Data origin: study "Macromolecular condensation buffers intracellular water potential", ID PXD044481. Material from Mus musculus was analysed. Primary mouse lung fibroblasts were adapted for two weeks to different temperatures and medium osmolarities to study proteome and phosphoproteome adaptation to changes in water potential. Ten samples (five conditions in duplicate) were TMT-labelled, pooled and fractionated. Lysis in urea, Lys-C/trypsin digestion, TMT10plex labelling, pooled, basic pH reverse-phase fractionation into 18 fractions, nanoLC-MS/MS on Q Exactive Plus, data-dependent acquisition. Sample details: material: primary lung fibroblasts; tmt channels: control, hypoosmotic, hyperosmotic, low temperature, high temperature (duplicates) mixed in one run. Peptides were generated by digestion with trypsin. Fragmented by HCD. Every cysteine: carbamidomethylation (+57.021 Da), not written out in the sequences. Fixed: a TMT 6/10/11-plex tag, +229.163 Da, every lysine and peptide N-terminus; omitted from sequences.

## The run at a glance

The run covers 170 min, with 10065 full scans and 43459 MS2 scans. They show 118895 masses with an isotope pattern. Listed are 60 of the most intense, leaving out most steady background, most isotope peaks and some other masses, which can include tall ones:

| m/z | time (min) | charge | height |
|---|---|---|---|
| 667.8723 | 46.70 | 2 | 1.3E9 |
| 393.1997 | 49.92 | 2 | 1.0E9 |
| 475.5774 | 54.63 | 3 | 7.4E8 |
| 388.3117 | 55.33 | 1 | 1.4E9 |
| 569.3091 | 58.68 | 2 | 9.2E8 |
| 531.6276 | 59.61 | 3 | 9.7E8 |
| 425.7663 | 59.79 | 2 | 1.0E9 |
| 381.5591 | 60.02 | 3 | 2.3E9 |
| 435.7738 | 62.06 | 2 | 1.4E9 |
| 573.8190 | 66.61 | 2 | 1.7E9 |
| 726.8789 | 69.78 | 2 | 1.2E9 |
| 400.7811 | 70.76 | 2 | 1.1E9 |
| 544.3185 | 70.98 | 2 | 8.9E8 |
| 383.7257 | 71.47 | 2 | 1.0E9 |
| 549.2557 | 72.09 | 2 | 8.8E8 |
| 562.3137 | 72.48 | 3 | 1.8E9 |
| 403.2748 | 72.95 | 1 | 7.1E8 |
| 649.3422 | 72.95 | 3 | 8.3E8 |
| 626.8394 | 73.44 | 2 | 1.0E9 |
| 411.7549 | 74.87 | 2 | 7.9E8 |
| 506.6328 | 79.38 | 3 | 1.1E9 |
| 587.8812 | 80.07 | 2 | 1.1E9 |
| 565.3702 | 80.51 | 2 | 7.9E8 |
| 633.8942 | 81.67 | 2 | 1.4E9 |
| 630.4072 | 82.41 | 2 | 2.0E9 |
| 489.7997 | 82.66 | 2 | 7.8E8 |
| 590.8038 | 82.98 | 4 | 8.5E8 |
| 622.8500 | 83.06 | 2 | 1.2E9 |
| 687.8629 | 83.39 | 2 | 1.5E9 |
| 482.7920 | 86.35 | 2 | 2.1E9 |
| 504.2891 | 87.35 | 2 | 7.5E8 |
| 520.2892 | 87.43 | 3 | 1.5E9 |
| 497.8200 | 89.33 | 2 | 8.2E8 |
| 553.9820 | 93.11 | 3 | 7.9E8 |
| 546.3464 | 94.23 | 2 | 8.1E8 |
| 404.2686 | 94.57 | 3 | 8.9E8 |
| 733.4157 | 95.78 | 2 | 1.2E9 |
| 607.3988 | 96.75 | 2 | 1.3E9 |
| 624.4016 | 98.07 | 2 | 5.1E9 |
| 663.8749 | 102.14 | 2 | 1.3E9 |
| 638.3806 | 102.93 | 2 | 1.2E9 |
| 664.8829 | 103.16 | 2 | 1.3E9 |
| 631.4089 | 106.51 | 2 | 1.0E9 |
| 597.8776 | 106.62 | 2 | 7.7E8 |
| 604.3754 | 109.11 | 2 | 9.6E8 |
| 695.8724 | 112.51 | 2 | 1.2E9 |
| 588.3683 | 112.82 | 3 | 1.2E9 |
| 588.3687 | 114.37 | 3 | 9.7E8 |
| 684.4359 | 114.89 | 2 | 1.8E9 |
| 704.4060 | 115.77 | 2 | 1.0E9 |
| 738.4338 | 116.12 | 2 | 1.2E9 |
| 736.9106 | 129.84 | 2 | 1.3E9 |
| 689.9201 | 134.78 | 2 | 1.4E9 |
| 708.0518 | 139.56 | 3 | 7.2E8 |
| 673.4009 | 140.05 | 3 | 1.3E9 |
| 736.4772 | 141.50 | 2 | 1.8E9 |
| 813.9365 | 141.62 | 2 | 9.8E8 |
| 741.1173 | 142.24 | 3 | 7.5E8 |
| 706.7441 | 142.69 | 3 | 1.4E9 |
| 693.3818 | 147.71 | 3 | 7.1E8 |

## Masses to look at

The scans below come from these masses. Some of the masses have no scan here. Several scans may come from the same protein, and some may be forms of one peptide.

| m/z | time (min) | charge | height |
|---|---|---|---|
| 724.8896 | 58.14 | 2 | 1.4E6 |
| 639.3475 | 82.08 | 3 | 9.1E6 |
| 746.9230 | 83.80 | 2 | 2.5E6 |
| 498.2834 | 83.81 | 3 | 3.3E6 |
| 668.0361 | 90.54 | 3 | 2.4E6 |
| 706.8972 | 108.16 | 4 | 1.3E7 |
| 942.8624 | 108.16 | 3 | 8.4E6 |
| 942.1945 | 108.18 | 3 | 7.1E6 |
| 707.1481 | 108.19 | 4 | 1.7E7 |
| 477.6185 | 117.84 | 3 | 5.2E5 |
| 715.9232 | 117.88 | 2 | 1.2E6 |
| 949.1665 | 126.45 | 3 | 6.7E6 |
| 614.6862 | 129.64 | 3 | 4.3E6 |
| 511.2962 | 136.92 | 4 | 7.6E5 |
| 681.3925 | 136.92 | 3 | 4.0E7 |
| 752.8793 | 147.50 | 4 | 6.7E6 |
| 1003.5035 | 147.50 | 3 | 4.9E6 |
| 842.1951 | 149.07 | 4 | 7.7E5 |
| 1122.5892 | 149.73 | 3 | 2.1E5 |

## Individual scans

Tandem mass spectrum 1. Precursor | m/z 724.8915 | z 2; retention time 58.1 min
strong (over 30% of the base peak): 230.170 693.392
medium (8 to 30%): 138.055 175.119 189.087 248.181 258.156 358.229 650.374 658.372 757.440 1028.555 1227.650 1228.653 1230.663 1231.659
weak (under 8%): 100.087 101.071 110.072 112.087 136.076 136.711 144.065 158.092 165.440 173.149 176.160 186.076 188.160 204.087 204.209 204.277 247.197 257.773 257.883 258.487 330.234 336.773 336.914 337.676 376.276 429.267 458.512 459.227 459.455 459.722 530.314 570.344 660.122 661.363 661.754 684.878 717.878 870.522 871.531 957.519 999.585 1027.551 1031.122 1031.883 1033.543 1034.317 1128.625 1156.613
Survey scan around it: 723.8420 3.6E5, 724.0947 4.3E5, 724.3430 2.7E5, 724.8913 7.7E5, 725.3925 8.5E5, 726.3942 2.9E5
Assignment: QATQVLQEM(ox)R
ID confidence: 0.90
Lower-ranked matches: none
Source protein: Pleckstrin homology domain-containing family O member 2 (Plekho2, Q8K124)
Fragment ions:
- 101.071: Q immonium
- 112.087: R-NH3 immonium
- 158.092: y1-NH3
- 175.119: y1
- 230.170: tag ion
- 258.156: y2-CH4SO
- 330.234: a1
- 358.229: b1
- 429.267: b2
- 530.314: b3
- 658.372: b4
- 757.440: b5
- 870.522: b6
- 1027.551: y9-CH4SO

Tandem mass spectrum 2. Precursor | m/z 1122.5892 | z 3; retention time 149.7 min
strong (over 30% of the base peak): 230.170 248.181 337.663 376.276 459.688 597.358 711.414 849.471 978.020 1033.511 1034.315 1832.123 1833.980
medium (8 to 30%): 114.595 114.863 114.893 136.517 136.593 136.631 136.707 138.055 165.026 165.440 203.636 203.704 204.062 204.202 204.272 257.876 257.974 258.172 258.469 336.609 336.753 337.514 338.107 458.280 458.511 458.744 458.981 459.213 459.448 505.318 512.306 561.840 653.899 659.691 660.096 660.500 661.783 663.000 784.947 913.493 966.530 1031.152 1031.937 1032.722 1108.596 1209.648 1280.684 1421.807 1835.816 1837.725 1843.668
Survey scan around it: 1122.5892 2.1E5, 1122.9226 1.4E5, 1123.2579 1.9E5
Assignment: KLCYVALDFEQEMATAASSSSLEK
ID confidence: 0.99
Lower-ranked matches: none
Source protein: Actin, cytoplasmic 2 (Actg1, P63260) (or a close relative)
Fragment ions:
- 230.170: tag ion
- 376.276: y1
- 505.318: y2
- 512.306: b4++
- 561.840: b5++
- 597.358: b6++
- 653.899: b7++
- 711.414: b8++
- 784.947: b9++
- 849.471: b10++
- 913.493: b11++
- 966.530: y7
- 978.020: b12++
- 1108.596: y9
- 1209.648: y10
- 1280.684: y11
- 1421.807: b8

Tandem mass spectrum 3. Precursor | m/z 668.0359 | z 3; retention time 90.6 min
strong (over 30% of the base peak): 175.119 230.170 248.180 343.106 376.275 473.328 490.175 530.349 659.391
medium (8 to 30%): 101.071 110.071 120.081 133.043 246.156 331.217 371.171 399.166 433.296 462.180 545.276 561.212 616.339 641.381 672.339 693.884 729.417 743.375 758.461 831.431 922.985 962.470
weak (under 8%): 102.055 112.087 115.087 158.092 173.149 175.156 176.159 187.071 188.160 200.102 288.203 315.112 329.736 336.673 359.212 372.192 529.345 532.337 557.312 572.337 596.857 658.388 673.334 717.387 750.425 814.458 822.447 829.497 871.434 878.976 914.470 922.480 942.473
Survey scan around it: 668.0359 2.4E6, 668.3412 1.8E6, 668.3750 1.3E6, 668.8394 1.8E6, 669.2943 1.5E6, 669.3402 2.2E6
Assignment: EADQLKQDLQEAR
ID confidence: 0.99
Lower-ranked matches: none
Source protein: Merlin (Nf2, P46662)
Fragment ions:
- 101.071: Q immonium
- 102.055: E immonium
- 112.087: R-NH3 immonium
- 158.092: y1-NH3
- 175.119: y1
- 230.170: tag ion
- 246.156: y2
- 331.217: a1
- 359.212: b1
- 545.276: b3
- 572.337: b6++
- 616.339: y5
- 673.334: b4
- 693.884: b8++
- 729.417: y10++
- 750.425: b9++
- 814.458: b10++
- 822.447: y12++
- 878.976: b11++

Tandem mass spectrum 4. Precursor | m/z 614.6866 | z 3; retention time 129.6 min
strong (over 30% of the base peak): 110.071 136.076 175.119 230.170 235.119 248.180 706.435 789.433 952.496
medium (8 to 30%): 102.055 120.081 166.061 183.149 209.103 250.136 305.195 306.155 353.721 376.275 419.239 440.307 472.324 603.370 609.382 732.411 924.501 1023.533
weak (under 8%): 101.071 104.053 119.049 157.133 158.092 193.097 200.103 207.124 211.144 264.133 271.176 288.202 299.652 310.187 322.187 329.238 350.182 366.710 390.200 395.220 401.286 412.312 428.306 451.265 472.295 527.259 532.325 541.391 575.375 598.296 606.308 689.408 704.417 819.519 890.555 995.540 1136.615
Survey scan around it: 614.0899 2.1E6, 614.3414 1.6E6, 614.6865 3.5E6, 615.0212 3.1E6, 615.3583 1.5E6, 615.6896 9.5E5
Assignment: PIYEGYALPHAILR
ID confidence: 0.99
Lower-ranked matches: none
Source protein: Actin, cytoplasmic 2 (Actg1, P63260) (or a close relative)
Fragment ions:
- 102.055: E immonium
- 110.071: H immonium
- 136.076: Y immonium
- 158.092: y1-NH3
- 175.119: y1
- 183.149: internal LP-CO
- 207.124: internal PH-CO
- 209.103: internal HA
- 211.144: internal LP
- 230.170: tag ion
- 235.119: internal PH
- 271.176: y2-NH3
- 288.202: y2
- 305.195: y5++
- 306.155: internal PHA
- 322.187: internal HAI
- 353.721: y6++
- 401.286: y3
- 412.312: a2
- 419.239: internal ALPH
- 440.307: b2
- 472.324: y4
- 532.325: internal PHAIL
- 575.375: a3
- 603.370: b3
- 609.382: y5
- 689.408: y6-NH3
- 704.417: a4
- 706.435: y6
- 732.411: b4
- 789.433: b5
- 819.519: y7
- 890.555: y8
- 924.501: a6
- 952.496: b6
- 995.540: a7
- 1023.533: b7
- 1136.615: b8

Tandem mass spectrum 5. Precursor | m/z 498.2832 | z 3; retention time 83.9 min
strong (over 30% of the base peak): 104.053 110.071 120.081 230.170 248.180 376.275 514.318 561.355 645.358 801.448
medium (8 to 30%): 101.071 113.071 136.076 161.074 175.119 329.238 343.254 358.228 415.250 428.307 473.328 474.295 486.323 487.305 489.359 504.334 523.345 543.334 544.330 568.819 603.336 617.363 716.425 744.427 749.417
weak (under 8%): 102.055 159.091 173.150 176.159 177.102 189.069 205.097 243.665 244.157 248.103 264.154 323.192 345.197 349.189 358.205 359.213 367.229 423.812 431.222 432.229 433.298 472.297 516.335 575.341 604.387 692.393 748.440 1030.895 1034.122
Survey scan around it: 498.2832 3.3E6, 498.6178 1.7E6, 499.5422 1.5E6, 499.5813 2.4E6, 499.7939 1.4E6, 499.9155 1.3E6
Assignment: QGVMVGMGQK
ID confidence: 0.99
Lower-ranked matches: none
Source protein: Actin, cytoplasmic 2 (Actg1, P63260) (or a close relative)
Fragment ions:
- 101.071: Q immonium
- 104.053: M immonium
- 161.074: internal GM-CO
- 189.069: internal GM
- 230.170: tag ion
- 244.157: y2-NH3++
- 358.228: b1
- 376.275: y1
- 415.250: b2
- 486.323: a3
- 487.305: y2-NH3
- 504.334: y2
- 514.318: b3
- 544.330: y3-NH3
- 561.355: y3
- 617.363: a4
- 645.358: b4
- 692.393: y4
- 744.427: b5
- 749.417: y5
- 801.448: b6

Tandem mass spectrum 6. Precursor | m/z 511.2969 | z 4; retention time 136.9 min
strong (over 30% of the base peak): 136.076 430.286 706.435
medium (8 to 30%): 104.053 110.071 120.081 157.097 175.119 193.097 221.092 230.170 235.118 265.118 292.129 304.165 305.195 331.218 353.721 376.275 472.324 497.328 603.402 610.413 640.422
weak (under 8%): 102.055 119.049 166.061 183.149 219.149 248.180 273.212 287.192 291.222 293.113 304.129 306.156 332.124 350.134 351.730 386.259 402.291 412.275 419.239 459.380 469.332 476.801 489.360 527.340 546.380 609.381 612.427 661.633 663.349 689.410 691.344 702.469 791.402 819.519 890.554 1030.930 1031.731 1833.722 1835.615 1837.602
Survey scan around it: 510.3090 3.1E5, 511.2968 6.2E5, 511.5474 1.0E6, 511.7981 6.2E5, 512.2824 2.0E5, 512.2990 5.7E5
Against scan 4, this peptide measures about 200.12 Da heavier. The peaks in common include scan 4's y1, y4, y5, y5++, y6, y6++, y7 and y8. Shifted by that mass: that scan's b2 to 640.422 (b4 here).
Assignment: TVPIYEGYALPHAILR
ID confidence: 0.99
Lower-ranked matches: none
Source protein: Actin, cytoplasmic 2 (Actg1, P63260) (or a close relative)
Fragment ions:
- 102.055: E immonium
- 110.071: H immonium
- 136.076: Y immonium
- 175.119: y1
- 193.097: internal GY-CO
- 221.092: internal GY
- 230.170: tag ion
- 235.118: internal PH
- 265.118: internal YE-CO
- 292.129: internal GYA
- 293.113: internal YE
- 305.195: y5++
- 306.156: internal PHA
- 331.218: b1
- 332.124: internal YEG-H2O
- 350.134: internal YEG
- 353.721: y6++
- 402.291: a2
- 412.275: b2-H2O
- 419.239: internal ALPH
- 430.286: b2
- 472.324: y4
- 527.340: b3
- 609.381: y5
- 612.427: a4
- 640.422: b4
- 689.410: y6-NH3
- 706.435: y6
- 819.519: y7
- 890.554: y8

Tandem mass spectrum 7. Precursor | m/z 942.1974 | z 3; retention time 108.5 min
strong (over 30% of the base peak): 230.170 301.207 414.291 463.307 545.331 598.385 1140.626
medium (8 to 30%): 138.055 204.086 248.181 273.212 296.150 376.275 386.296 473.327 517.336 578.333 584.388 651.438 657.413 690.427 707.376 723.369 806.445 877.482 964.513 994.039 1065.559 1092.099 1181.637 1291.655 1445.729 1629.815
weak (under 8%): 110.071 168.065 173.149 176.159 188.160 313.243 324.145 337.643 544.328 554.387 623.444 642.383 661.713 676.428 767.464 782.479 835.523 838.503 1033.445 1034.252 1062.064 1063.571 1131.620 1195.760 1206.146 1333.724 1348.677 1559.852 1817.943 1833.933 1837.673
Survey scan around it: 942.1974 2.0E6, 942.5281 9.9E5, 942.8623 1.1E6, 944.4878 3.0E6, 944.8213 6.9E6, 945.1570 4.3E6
Assignment: ALMPPVKPSPGPETSAVEDSK
ID confidence: 0.99
Lower-ranked matches: none
Source protein: Pleckstrin homology domain-containing family O member 2 (Plekho2, Q8K124)
Fragment ions:
- 230.170: tag ion
- 273.212: a1
- 301.207: b1
- 376.275: y1
- 386.296: a2
- 414.291: b2
- 463.307: y2
- 517.336: a3
- 545.331: b3
- 554.387: internal PVK
- 578.333: y3
- 598.385: b7++
- 642.383: b4
- 651.438: internal PPVK
- 690.427: b9++
- 707.376: y4
- 723.369: y12++
- 767.464: b11++
- 806.445: y5
- 835.523: internal PPVKPS
- 838.503: b6
- 877.482: y6
- 964.513: y7
- 994.039: y15++
- 1065.559: y8
- 1092.099: y17++
- 1131.620: y18-H2O++
- 1140.626: y18++
- 1181.637: b19++
- 1195.760: b7
- 1206.146: y19++
- 1291.655: y10
- 1348.677: y11
- 1445.729: y12
- 1629.815: y14

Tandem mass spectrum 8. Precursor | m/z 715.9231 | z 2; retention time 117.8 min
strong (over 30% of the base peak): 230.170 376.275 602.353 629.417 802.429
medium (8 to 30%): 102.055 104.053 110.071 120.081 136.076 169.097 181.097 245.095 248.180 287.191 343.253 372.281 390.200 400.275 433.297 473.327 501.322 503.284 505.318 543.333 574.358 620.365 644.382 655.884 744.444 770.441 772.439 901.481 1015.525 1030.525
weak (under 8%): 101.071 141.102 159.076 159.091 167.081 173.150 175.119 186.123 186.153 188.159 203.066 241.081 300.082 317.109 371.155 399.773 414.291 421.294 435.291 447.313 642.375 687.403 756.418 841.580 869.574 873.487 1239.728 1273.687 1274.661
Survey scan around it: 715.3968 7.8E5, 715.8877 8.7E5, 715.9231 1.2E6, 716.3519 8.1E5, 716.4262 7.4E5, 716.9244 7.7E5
Assignment: GLTWDPVGK
ID confidence: 0.99
Lower-ranked matches: none
Source protein: Protein HIRA (Hira, Q61666)
Fragment ions:
- 159.091: W immonium
- 230.170: tag ion
- 287.191: b1
- 372.281: a2
- 376.275: y1
- 400.275: b2
- 433.297: y2
- 473.327: a3
- 501.322: b3
- 629.417: y4
- 687.403: b4
- 744.444: y5
- 802.429: b5

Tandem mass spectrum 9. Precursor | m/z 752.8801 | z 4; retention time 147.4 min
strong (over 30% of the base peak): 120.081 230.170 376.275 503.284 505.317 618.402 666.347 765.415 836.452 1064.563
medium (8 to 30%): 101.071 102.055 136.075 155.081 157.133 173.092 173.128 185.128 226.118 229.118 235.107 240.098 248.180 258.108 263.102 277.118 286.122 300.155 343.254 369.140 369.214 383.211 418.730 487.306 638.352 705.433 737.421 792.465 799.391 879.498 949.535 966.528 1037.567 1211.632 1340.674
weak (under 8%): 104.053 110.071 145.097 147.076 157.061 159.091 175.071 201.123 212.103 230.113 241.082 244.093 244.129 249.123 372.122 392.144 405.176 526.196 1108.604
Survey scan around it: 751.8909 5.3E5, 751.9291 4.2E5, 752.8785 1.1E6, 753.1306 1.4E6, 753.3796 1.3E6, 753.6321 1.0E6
Compared with scan 2, the neutral mass is about 357.25 Da lighter. The peaks in common include scan 2's y1, y2, y7 and y9. Moved by the same mass: that scan's b8 to 1064.563 (b7 here).
Assignment: LCYVALDFEQEMATAASSSSLEK
ID confidence: 0.99
Lower-ranked matches: none
Source protein: Actin, cytoplasmic 2 (Actg1, P63260) (or a close relative)
Fragment ions:
- 101.071: Q immonium
- 102.055: E immonium
- 104.053: M immonium
- 120.081: F immonium
- 136.075: Y immonium
- 145.097: internal AT-CO
- 147.076: internal SS-CO
- 155.081: internal AT-H2O
- 157.061: internal SS-H2O
- 157.133: internal AL-CO
- 173.092: internal AT
- 173.128: internal SL-CO
- 175.071: internal SS
- 185.128: internal AL
- 201.123: internal SL
- 212.103: internal AAS-H2O
- 226.118: internal ATA-H2O
- 229.118: internal LD
- 230.113: internal AAS
- 230.170: tag ion
- 235.107: internal DF-CO
- 240.098: internal EQ-H2O
- 244.129: internal ATA
- 249.123: internal FE-CO
- 258.108: internal EQ
- 263.102: internal DF
- 277.118: internal FE
- 300.155: internal ALD
- 343.254: b1
- 376.275: y1
- 392.144: internal DFE
- 405.176: internal FEQ
- 487.306: y2-H2O
- 503.284: b2
- 505.317: y2
- 618.402: y3
- 638.352: a3
- 666.347: b3
- 705.433: y4
- 737.421: a4
- 765.415: b4
- 792.465: y5
- 836.452: b5
- 879.498: y6
- 949.535: b6
- 966.528: y7
- 1037.567: y8
- 1064.563: b7
- 1108.604: y9
- 1211.632: b8
- 1340.674: b9

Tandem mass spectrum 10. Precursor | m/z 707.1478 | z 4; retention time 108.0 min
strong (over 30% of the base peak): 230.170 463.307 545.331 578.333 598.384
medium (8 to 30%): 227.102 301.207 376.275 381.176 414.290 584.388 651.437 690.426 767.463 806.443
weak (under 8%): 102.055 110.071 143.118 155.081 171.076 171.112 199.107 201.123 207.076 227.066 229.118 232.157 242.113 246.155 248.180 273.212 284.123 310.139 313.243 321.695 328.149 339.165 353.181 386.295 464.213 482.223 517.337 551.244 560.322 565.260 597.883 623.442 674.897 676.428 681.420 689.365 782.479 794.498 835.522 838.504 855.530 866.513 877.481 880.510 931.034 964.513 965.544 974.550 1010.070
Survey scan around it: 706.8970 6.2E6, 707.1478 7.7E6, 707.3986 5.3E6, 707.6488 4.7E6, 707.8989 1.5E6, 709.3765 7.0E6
Assignment: ALMPPVKPSPGPETSAVEDSK as its M+1 isotope
ID confidence: 0.99
Lower-ranked matches: none
Source protein: Pleckstrin homology domain-containing family O member 2 (Plekho2, Q8K124)
Fragment ions:
- 102.055: E immonium
- 143.118: internal AV-CO
- 155.081: internal PG
- 171.112: internal AV
- 199.107: internal PE-CO
- 201.123: internal VE-CO
- 227.102: internal PE
- 229.118: internal VE
- 230.170: tag ion
- 232.157: y2++
- 242.113: internal SPG
- 273.212: a1
- 284.123: internal GPE
- 301.207: b1
- 310.139: internal PET-H2O
- 328.149: internal PET
- 339.165: internal PSPG
- 376.275: y1
- 381.176: internal PGPE
- 386.295: a2
- 414.290: b2
- 463.307: y2
- 482.223: internal PGPET
- 517.337: a3
- 545.331: b3
- 560.322: y3-H2O
- 565.260: internal PSPGPE
- 578.333: y3
- 598.384: b7++
- 651.437: internal PPVK
- 681.420: b9-H2O++
- 689.365: y4-H2O
- 690.426: b9++
- 767.463: b11++
- 806.443: y5
- 835.522: internal PPVKPS
- 838.504: b6
- 877.481: y6
- 880.510: b13++
- 931.034: b14++
- 964.513: y7
- 965.544: b15-H2O++
- 974.550: b15++
- 1010.070: b16++

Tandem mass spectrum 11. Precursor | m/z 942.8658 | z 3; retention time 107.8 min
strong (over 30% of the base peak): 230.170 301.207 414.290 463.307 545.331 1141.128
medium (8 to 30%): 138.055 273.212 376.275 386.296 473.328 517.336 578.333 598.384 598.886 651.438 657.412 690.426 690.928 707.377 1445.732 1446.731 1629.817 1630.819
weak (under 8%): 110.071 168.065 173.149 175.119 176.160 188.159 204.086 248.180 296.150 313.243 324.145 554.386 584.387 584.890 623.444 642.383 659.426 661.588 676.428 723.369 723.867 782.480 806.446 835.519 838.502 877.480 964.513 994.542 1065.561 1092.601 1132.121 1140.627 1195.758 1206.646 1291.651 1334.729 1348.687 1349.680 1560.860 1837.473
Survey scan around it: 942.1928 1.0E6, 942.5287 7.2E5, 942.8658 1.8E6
Assignment: ALMPPVKPSPGPETSAVEDSK as its M+2 isotope
ID confidence: 0.99
Lower-ranked matches: none
Source protein: Pleckstrin homology domain-containing family O member 2 (Plekho2, Q8K124)
Fragment ions:
- 230.170: tag ion
- 273.212: a1
- 301.207: b1
- 376.275: y1
- 386.296: a2
- 414.290: b2
- 463.307: y2
- 517.336: a3
- 545.331: b3
- 554.386: internal PVK
- 578.333: y3
- 598.384: b7++
- 598.886: b7++ isotope
- 642.383: b4
- 651.438: internal PPVK
- 690.426: b9++
- 690.928: b9++ isotope
- 707.377: y4
- 723.369: y12++
- 723.867: y12++ isotope
- 806.446: y5
- 835.519: internal PPVKPS
- 838.502: b6
- 877.480: y6
- 964.513: y7
- 1065.561: y8
- 1132.121: y18-NH3++
- 1140.627: y18++
- 1141.128: y18++ isotope
- 1195.758: b7
- 1291.651: y10
- 1348.687: y11
- 1349.680: y11 isotope
- 1445.732: y12
- 1446.731: y12 isotope
- 1629.817: y14
- 1630.819: y14 isotope

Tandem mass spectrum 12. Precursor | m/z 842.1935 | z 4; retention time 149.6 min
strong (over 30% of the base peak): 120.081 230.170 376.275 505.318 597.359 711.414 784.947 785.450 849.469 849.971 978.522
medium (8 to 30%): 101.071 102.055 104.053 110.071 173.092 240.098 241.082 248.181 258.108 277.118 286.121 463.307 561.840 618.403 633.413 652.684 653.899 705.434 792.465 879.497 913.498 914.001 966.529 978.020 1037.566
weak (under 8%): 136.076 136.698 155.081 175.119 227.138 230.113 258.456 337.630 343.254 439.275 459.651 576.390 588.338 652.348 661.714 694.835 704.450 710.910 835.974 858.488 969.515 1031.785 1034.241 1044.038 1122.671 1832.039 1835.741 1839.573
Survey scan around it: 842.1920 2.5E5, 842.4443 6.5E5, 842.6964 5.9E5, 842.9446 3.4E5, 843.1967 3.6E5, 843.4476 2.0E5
Same neutral mass as scan 2, in a different charge state and at about the same time. Shared peaks include scan 2's b8++, b9++, b10++, b11++, b12++, y1, y2 and y7.
Assignment: KLCYVALDFEQEMATAASSSSLEK
ID confidence: 0.99
Lower-ranked matches: none
Source protein: Actin, cytoplasmic 2 (Actg1, P63260) (or a close relative)
Fragment ions:
- 101.071: Q immonium
- 102.055: E immonium
- 104.053: M immonium
- 120.081: F immonium
- 136.076: Y immonium
- 155.081: internal AT-H2O
- 173.092: internal AT
- 230.113: internal AAS
- 230.170: tag ion
- 240.098: internal EQ-H2O
- 258.108: internal EQ
- 277.118: internal FE
- 376.275: y1
- 505.318: y2
- 561.840: b5++
- 597.359: b6++
- 618.403: y3
- 653.899: b7++
- 705.434: y4
- 711.414: b8++
- 784.947: b9++
- 785.450: b9++ isotope
- 792.465: y5
- 849.469: b10++
- 849.971: b10++ isotope
- 879.497: y6
- 913.498: b11++
- 914.001: b11++ isotope
- 966.529: y7
- 969.515: b12-NH3++
- 978.020: b12++
- 978.522: b12++ isotope
- 1037.566: y8
- 1122.671: b5

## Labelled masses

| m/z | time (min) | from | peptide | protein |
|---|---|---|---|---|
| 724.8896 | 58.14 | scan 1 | QATQVLQEM(ox)R | Plekho2 |
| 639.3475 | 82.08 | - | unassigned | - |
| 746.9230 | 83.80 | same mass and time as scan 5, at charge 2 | QGVMVGMGQK | Actg1 (or a close relative) |
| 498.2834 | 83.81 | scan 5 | QGVMVGMGQK | Actg1 (or a close relative) |
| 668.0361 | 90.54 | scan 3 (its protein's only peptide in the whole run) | EADQLKQDLQEAR | Nf2 (rests on one peptide) |
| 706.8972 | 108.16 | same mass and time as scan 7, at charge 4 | ALMPPVKPSPGPETSAVEDSK | Plekho2 |
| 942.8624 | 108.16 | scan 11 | ALMPPVKPSPGPETSAVEDSK as its M+2 isotope | Plekho2 |
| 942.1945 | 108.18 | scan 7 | ALMPPVKPSPGPETSAVEDSK | Plekho2 |
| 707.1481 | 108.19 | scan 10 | ALMPPVKPSPGPETSAVEDSK as its M+1 isotope | Plekho2 |
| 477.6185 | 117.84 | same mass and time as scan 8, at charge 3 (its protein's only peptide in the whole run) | GLTWDPVGK | Hira (rests on one peptide) |
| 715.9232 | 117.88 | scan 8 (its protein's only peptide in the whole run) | GLTWDPVGK | Hira (rests on one peptide) |
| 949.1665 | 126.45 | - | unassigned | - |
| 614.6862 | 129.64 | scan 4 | PIYEGYALPHAILR | Actg1 (or a close relative) |
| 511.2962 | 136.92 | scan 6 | TVPIYEGYALPHAILR | Actg1 (or a close relative) |
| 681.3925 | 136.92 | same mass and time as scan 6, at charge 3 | TVPIYEGYALPHAILR | Actg1 (or a close relative) |
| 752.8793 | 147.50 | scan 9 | LCYVALDFEQEMATAASSSSLEK | Actg1 (or a close relative) |
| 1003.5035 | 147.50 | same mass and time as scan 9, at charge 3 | LCYVALDFEQEMATAASSSSLEK | Actg1 (or a close relative) |
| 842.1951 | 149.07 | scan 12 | KLCYVALDFEQEMATAASSSSLEK | Actg1 (or a close relative) |
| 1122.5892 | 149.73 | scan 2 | KLCYVALDFEQEMATAASSSSLEK | Actg1 (or a close relative) |

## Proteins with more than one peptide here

- Scans 1, 7, 10 and 11: 2 peptides of Pleckstrin homology domain-containing family O member 2 (Plekho2, Q8K124). These scans cover residues 203-223 and 458-467 of its 495 residues.
- Scans 2, 4, 5, 6, 9 and 12: 5 peptides of Actin, cytoplasmic 2 (Actg1, P63260). These scans cover residues 41-50, 162-177 and 215-238 of its 375 residues. Each could also come from a close relative.